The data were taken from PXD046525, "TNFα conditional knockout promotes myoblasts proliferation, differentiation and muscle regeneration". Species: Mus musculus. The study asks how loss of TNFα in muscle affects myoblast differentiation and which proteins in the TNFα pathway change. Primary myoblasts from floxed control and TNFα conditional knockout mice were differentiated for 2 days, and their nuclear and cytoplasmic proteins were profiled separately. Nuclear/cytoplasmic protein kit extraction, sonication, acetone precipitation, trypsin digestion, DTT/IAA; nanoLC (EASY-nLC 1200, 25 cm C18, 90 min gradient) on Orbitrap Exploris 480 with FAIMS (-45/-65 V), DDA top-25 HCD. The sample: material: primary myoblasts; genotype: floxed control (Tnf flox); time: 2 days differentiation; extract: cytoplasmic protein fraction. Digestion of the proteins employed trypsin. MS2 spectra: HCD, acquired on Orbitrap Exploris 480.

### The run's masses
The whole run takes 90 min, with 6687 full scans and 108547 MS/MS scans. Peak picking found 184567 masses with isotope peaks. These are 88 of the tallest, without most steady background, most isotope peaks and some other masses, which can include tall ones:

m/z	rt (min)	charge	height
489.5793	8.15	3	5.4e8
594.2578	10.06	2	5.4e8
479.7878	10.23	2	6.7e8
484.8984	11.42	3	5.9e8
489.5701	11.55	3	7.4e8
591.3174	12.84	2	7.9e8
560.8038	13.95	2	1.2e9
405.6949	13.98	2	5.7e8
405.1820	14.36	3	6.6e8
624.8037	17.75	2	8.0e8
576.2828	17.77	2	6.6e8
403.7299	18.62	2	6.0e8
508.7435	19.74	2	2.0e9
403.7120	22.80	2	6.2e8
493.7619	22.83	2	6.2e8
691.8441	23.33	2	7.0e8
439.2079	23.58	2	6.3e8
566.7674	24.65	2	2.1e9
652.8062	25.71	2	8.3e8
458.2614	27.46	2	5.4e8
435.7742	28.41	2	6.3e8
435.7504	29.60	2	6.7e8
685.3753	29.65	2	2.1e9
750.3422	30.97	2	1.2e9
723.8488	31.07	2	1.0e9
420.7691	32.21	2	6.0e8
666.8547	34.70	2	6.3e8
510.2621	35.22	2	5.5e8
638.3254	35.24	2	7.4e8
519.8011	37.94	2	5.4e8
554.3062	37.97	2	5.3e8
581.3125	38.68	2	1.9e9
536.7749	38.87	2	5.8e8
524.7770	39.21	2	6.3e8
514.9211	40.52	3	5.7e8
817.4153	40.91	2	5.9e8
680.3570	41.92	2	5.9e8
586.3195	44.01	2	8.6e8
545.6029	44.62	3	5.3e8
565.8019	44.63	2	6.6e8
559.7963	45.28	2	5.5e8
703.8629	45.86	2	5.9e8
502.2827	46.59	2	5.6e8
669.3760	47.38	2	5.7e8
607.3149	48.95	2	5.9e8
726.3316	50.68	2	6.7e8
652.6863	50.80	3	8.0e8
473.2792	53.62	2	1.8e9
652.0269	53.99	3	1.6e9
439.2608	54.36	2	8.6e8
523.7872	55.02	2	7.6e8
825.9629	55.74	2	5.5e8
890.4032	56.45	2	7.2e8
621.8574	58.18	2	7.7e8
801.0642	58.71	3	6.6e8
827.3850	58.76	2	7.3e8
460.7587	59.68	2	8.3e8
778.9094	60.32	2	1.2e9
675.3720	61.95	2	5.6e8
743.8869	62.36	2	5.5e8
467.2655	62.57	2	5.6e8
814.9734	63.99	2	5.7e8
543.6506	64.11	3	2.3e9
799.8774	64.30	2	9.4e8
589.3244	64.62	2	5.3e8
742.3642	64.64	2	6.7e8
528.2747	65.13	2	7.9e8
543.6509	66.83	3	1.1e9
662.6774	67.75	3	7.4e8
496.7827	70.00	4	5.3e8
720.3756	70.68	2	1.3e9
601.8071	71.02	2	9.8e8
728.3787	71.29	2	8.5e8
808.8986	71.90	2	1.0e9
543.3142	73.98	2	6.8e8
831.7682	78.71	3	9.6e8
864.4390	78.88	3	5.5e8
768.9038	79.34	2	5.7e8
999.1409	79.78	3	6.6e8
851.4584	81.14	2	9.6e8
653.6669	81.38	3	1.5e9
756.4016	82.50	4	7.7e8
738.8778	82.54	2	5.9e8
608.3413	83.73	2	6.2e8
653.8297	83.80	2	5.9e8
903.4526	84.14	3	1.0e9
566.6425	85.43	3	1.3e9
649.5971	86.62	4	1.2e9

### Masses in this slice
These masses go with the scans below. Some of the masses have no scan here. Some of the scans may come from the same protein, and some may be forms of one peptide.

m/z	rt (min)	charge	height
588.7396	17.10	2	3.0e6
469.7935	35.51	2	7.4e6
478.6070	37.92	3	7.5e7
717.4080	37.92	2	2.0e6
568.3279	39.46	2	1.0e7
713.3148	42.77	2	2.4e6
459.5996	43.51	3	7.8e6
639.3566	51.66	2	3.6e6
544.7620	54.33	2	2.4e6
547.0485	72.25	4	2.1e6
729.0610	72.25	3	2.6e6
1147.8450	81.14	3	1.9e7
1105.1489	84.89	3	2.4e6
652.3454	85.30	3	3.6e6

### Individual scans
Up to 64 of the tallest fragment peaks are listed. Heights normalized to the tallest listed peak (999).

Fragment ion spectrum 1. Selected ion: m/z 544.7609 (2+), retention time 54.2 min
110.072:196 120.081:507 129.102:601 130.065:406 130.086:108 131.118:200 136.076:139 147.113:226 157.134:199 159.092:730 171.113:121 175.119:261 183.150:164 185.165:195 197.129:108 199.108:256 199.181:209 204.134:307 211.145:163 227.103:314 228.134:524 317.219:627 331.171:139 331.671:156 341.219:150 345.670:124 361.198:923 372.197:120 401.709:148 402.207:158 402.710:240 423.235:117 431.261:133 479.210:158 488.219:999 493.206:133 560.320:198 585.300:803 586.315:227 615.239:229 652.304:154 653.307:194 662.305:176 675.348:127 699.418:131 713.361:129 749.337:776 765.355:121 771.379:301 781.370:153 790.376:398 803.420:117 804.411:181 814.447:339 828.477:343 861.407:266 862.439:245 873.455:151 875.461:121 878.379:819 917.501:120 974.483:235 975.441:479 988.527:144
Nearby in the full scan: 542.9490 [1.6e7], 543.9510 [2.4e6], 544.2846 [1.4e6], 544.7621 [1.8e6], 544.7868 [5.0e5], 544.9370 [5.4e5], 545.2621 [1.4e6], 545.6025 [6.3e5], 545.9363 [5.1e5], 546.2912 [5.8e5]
Top candidate: LPESWDWR (very strong, 99%)
Annotation:
159.09 immonium W
175.12 y1
183.15 a2
211.15 b2
361.20 y2
479.21 y7-H2O++
488.22 y7++
615.24 int PESWD
662.31 y4
749.34 y5
878.38 y6
975.44 y7

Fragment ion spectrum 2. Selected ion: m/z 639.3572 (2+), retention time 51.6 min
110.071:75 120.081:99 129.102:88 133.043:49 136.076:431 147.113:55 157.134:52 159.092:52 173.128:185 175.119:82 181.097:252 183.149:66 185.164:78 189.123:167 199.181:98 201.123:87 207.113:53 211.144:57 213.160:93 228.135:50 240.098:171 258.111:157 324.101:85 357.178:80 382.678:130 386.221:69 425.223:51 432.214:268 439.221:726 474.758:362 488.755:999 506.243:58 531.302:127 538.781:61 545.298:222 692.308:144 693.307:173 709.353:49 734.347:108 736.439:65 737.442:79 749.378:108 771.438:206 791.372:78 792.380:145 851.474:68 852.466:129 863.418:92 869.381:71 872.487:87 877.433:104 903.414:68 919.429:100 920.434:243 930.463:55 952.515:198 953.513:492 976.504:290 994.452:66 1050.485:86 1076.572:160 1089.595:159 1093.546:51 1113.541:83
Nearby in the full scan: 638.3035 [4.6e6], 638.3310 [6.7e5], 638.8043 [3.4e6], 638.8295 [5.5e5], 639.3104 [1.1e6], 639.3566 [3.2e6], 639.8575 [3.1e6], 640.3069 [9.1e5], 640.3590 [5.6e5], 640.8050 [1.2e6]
Top candidate: LPC[Carbamidomethyl]QLHQVIVA (strong, 95%)
Annotation:
110.07 immonium H
133.04 immonium C(cam)
183.15 a2
189.12 y2
211.14 b2
439.22 b7++
488.76 b8++
545.30 b9++
749.38 b6
877.43 b7
976.50 b8
1089.60 b9

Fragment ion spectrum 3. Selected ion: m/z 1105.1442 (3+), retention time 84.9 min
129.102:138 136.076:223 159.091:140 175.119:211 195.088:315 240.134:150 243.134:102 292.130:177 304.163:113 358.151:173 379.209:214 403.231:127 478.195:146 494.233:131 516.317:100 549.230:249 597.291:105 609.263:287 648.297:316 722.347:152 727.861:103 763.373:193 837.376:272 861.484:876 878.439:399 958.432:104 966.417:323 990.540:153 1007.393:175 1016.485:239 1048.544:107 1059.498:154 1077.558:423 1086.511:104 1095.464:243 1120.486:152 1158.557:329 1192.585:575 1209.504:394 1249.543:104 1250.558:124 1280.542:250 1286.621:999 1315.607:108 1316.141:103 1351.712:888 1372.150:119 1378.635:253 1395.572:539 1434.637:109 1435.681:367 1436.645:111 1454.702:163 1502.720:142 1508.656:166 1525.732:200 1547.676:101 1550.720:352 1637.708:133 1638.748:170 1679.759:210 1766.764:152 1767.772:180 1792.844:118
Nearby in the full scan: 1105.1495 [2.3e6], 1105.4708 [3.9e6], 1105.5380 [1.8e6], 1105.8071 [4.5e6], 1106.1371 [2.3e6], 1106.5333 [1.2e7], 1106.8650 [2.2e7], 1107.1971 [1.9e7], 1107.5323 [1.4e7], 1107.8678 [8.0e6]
Top candidate: ADYQAVDDEIEANIEEIDANEEDIDDGFR (very strong, 99%)
Annotation:
136.08 immonium Y
175.12 y1
379.21 y3
478.20 b4
494.23 y4
549.23 b5
609.26 y5
648.30 b6
722.35 y6
837.38 y7
966.42 y8
1007.39 b9
1095.46 y9
1120.49 b10
1209.50 y10
1249.54 b11
1280.54 y11
1395.57 y12
1508.66 y13
1547.68 b14
1637.71 y14
1766.76 y15
1767.77 y15 isotope

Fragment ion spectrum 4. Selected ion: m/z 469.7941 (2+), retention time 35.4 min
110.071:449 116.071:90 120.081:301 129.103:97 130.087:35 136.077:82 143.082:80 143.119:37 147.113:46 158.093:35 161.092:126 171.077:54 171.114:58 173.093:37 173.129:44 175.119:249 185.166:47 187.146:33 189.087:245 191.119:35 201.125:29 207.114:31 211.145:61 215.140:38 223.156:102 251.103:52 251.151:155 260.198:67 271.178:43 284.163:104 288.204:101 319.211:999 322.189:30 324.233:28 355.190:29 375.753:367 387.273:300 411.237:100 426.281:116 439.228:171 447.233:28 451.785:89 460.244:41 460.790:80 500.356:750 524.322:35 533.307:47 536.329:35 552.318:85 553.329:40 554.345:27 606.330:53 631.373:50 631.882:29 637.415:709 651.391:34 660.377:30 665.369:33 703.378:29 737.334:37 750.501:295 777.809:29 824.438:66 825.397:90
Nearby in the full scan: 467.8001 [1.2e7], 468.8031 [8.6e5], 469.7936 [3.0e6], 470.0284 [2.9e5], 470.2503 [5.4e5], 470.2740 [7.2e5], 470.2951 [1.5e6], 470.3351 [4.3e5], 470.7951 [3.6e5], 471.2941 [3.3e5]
Top candidate: STLIVHLR (moderate, 80%); STLIHVLR (very weak, 20%)
Two adjacent residues could be the other way round.
Annotation under the best match:
110.07 immonium H
158.09 y1-NH3
161.09 a2
171.08 b2-H2O
175.12 y1
187.15 int TL-CO
189.09 b2
215.14 int TL
223.16 int HL-CO
251.15 int HL
271.18 y2-NH3
284.16 b3-H2O
288.20 y2
319.21 y5++
375.75 y6++
426.28 y7++
460.79 p-H2O++
637.42 y5
750.50 y6

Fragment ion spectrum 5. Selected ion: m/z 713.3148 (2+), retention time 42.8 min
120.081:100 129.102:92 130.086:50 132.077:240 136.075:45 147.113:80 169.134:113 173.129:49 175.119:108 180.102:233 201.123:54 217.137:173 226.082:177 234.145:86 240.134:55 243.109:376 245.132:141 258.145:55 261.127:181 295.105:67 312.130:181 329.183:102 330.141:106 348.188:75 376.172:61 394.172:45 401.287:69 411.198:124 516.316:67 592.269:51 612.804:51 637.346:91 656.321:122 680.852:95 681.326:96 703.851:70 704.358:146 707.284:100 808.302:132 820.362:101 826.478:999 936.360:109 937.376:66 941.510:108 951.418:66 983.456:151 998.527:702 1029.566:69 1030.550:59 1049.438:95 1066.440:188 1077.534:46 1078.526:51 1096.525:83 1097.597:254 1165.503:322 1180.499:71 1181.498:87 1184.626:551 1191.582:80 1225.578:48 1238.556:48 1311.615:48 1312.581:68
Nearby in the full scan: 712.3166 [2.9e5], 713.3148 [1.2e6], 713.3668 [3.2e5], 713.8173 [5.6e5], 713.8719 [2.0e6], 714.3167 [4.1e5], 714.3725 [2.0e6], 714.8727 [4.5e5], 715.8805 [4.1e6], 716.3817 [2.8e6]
Top candidate: IM[Oxidation]VDMLDEDGSGK (strong, 90%)
Annotation:
129.10 y1-H2O
130.09 y1-NH3
147.11 y1
261.13 b2
348.19 y4
707.28 y7
820.36 y8
951.42 y9
1066.44 y10
1165.50 y11
Another precursor seems to contribute: NQSVGDPNVDLIR/2 at m/z 713.87, with y1 175.12, b2 243.11, b3 330.14, y3 401.29, y4 516.32, y7 826.48, y8 941.51, y9 998.53, y10 1097.60, y11 1184.63

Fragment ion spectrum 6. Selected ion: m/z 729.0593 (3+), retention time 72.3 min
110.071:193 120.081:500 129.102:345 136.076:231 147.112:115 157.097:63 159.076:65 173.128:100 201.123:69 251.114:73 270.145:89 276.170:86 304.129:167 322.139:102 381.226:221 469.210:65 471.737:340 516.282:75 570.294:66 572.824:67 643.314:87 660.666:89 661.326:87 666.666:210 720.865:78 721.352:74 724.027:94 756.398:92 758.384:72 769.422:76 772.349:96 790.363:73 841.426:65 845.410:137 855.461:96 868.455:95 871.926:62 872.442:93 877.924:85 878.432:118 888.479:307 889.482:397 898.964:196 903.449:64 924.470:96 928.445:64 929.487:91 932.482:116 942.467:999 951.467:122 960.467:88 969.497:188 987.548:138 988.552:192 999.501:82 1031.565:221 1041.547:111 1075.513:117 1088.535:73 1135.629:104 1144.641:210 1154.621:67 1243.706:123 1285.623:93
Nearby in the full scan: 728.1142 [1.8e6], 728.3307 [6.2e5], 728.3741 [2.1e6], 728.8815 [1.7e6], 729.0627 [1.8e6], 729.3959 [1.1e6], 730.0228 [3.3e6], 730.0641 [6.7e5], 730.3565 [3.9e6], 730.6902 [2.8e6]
Top candidate: FKLPPGEYVLVPSTFEPHK (very strong, 99%)
Annotation:
110.07 immonium H
120.08 immonium F
129.10 y1-H2O
136.08 immonium Y
147.11 y1
276.17 b2
381.23 y3
471.74 y8++
516.28 b9++
572.82 b10++
758.38 y6
769.42 b7
841.43 y15-H2O++
845.41 y7
898.96 y16++
932.48 b8
942.47 y8
1031.57 b9
1041.55 y9
1144.64 b10
1154.62 y10
1243.71 b11

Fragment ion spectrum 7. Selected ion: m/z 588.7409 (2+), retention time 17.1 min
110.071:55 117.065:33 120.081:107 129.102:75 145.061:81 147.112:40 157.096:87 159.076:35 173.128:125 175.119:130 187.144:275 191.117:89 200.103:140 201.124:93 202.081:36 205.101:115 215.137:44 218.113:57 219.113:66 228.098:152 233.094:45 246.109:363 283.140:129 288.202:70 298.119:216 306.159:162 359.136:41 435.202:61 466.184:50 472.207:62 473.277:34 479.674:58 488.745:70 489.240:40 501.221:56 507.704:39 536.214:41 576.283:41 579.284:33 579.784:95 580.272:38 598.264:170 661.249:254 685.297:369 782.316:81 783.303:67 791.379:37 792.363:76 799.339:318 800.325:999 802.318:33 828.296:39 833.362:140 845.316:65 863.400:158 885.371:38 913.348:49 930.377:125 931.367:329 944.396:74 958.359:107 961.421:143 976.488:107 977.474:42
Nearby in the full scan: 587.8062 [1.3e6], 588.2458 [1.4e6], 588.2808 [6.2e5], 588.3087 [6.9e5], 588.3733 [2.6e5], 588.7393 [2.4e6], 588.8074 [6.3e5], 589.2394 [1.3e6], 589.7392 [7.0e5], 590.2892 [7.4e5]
Top candidate: SGTMN[Deamidated]SYEMR (strong, 85%)
Annotation:
117.07 a2
145.06 b2
159.08 int GT
175.12 y1
205.10 int TM-CO
218.11 a3
228.10 b3-H2O
233.09 int TM
246.11 b3
306.16 y2
359.14 b4-H2O
435.20 y3
466.18 y7++
507.70 y8-H2O++
536.21 y9-H2O++
598.26 y4
685.30 y5
782.32 y6-H2O
783.30 y6-NH3
800.33 y6
913.35 y7-H2O
931.37 y7

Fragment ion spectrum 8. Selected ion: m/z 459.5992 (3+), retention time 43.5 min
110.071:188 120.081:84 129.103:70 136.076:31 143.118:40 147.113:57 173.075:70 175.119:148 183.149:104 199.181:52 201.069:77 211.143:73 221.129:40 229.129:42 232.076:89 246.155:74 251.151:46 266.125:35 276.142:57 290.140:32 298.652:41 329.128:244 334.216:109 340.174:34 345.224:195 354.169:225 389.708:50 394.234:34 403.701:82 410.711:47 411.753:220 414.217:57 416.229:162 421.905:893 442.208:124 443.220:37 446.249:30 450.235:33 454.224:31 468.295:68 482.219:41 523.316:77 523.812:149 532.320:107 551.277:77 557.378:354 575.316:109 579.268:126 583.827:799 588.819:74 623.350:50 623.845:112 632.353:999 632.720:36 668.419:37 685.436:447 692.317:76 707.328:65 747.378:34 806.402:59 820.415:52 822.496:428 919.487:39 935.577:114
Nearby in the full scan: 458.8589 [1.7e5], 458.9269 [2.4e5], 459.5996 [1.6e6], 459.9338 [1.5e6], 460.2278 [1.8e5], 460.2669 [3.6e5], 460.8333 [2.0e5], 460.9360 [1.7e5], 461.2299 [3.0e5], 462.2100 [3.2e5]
Top candidate: LPCQLHQVIVAR (very strong, 99%)
Annotation:
110.07 immonium H
173.08 int PC-CO
175.12 y1
183.15 a2
201.07 int PC
211.14 b2
229.13 y2-NH3
232.08 int CQ
246.16 y2
251.15 int LH
266.13 int HQ
329.13 int PCQ
345.22 y3
410.71 b7++
411.75 y7++
414.22 a4
421.91 y11+++
442.21 b4
468.30 y8++
482.22 int CQLH
523.81 y9-NH3++
532.32 y9++
557.38 y5
575.32 y10-NH3++
579.27 int PCQLH
583.83 y10++
623.85 y11-NH3++
632.35 y11++
668.42 y6-NH3
685.44 y6
707.33 int PCQLHQ
820.42 b7
822.50 y7
919.49 b8
935.58 y8

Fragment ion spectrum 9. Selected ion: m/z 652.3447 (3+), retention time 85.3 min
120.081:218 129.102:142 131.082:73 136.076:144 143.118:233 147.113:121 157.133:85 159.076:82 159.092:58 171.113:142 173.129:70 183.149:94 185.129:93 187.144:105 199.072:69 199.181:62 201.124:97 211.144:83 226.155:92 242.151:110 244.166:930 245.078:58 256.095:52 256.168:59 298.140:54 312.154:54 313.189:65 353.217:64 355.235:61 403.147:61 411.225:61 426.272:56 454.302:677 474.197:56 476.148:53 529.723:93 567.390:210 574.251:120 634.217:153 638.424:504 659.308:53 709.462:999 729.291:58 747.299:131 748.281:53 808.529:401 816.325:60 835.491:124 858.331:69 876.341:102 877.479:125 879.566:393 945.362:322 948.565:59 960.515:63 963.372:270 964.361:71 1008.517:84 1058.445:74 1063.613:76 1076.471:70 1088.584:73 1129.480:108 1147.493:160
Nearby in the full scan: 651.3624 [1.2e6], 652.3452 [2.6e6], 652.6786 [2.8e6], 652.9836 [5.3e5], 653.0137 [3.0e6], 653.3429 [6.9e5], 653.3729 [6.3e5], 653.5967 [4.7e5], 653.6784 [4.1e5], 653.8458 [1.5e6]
Top candidate: GTDEC[Carbamidomethyl]AIESIAVAAIPIPK (very strong, 99%)
Annotation:
129.10 y1-H2O
131.08 a2
143.12 int AV-CO
147.11 y1
157.13 int AI-CO
159.08 b2
171.11 int AV
173.13 int SI-CO
183.15 int IP-CO
185.13 int AI
201.12 int SI
211.14 int IP
226.16 y2-H2O
242.15 int AVA
244.17 y2
245.08 int DE
256.10 b3-H2O
256.17 int AAI
313.19 int AVAA
353.22 int AAIP
355.24 y7++
403.15 b4
454.30 y4
476.15 int DEC[Carbamidomethyl]A
567.39 y5
634.22 b6
638.42 y6
709.46 y7
729.29 b7-H2O
747.30 b7
808.53 y8
858.33 b8-H2O
876.34 b8
879.57 y9
945.36 b9-H2O
963.37 b9
1058.45 b10-H2O
1129.48 b11-H2O
1147.49 b11

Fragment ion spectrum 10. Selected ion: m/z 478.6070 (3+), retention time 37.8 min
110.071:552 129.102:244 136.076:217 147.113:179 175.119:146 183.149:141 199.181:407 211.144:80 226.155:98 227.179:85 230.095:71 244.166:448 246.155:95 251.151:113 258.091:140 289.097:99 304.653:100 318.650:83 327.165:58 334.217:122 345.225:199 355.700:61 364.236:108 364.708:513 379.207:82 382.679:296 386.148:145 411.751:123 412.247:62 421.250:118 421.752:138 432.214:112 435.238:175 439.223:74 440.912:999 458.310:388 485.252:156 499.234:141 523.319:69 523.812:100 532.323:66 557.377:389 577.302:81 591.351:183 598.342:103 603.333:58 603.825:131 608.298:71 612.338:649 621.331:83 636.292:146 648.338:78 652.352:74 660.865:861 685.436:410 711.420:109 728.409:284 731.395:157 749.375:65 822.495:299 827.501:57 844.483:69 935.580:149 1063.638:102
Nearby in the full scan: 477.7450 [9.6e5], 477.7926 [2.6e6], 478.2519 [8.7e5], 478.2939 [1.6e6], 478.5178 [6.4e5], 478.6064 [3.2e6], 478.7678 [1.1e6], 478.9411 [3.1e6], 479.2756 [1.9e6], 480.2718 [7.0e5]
Compared with scan 8, the neutral mass is about 57.02 Da heavier. Shared peaks include scan 8's y2, y3, y5, y6, y7, y7++, y8 and y9++. Shifted by that mass, divided by the ion's charge: that scan's b4 to 499.23, b7++ to 439.22, y10++ to 612.34, y11++ to 660.87, y11+++ to 440.91.
Top candidate: LPC[Carbamidomethyl]QLHQVIVAR (very strong, 99%)
Annotation:
110.07 immonium H
175.12 y1
183.15 a2
211.14 b2
230.10 int PC[Carbamidomethyl]-CO
246.16 y2
251.15 int LH
258.09 int PC[Carbamidomethyl]
289.10 int C[Carbamidomethyl]Q
345.23 y3
379.21 int QLH
386.15 int PC[Carbamidomethyl]Q
411.75 y7++
439.22 b7++
440.91 y11+++
458.31 y4
499.23 b4
523.81 y9-NH3++
532.32 y9++
557.38 y5
603.83 y10-NH3++
612.34 y10++
636.29 int PC[Carbamidomethyl]QLH
652.35 y11-NH3++
660.87 y11++
685.44 y6
749.38 b6
822.50 y7
935.58 y8
1063.64 y9
Another precursor seems to contribute: LLHSFLPK/2 at m/z 477.79, with y1 147.11, y2 244.17, b3 364.24, y5 591.35, b6 711.42, y6 728.41

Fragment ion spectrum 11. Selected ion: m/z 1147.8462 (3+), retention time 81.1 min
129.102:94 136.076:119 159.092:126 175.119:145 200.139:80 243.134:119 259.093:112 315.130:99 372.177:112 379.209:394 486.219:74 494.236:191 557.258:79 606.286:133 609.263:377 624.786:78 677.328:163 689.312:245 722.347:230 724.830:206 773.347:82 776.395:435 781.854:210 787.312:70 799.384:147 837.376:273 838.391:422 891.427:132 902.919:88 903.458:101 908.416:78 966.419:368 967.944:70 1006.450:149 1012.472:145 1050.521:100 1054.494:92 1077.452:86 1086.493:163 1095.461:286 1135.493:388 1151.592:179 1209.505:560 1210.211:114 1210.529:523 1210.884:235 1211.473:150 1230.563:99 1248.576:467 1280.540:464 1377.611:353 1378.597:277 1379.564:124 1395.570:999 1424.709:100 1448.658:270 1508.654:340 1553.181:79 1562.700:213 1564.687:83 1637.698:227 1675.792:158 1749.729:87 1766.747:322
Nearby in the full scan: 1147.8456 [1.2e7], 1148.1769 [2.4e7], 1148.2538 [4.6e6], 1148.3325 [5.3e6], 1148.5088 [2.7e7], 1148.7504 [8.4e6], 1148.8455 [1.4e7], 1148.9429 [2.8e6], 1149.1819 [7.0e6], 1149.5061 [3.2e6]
Relative to scan 3, this peptide measures about 128.11 Da heavier. Recurring here: that scan's y8, y9, y10, y11, y12, y13, y14 and y15. Moved by the same mass: that scan's b4 to 606.29 (b5 here), b5 to 677.33 (b6 here), b6 to 776.40 (b7 here), b9 to 1135.49 (b10 here), b10 to 1248.58 (b11 here).
Top candidate: KADYQAVDDEIEANIEEIDANEEDIDDGFR (very strong, 99%)
Annotation:
136.08 immonium Y
175.12 y1
200.14 b2
243.13 int EI
259.09 int EE
315.13 int EAN
372.18 int EIE
379.21 y3
486.22 int NIEE
494.24 y4
606.29 b5
609.26 y5
624.79 b11++
677.33 b6
689.31 b12++
722.35 y6
724.83 b13++
773.35 b14-NH3++
776.40 b7
781.85 b14++
837.38 y7
838.39 b15++
891.43 b8
902.92 b16++
966.42 y8
1006.45 b9
1077.45 y9-H2O
1095.46 y9
1135.49 b10
1209.51 y10
1230.56 b11-H2O
1248.58 b11
1280.54 y11
1377.61 b12
1395.57 y12
1448.66 b13
1508.65 y13
1562.70 b14
1637.70 y14
1675.79 b15
1749.73 y15-NH3
1766.75 y15

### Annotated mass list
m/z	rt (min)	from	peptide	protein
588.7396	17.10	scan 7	SGTMN[Deamidated]SYEMR	Capn2
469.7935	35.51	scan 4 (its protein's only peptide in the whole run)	STLIVHLR (uncertain)	Zfp334, if the peptide is right (rests on one peptide)
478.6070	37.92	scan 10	LPC[Carbamidomethyl]QLHQVIVAR	Capn2
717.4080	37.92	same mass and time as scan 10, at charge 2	LPC[Carbamidomethyl]QLHQVIVAR	Capn2
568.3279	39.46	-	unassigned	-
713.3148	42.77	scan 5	IM[Oxidation]VDMLDEDGSGK	Capn2
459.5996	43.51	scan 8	LPCQLHQVIVAR	Capn2
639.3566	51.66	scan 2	LPC[Carbamidomethyl]QLHQVIVA	Capn2
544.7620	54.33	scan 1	LPESWDWR	Ctsc
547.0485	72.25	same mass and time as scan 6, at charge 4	FKLPPGEYVLVPSTFEPHK	Capn2
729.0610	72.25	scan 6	FKLPPGEYVLVPSTFEPHK	Capn2
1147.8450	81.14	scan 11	KADYQAVDDEIEANIEEIDANEEDIDDGFR	Capn2
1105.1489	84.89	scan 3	ADYQAVDDEIEANIEEIDANEEDIDDGFR	Capn2
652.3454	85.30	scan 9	GTDEC[Carbamidomethyl]AIESIAVAAIPIPK	Ctsc

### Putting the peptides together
- Scans 1 and 9: 2 peptides of Dipeptidyl peptidase 1 (Ctsc, P97821). These scans cover residues 230-237 and 443-461 of its 462 residues.
- Scans 2, 3, 5, 6, 7, 8, 10 and 11: 7 peptides of Calpain-2 catalytic subunit (Capn2, O08529). These scans cover residues 475-493, 506-535, 579-591, 619-628 and 638-649 of its 700 residues.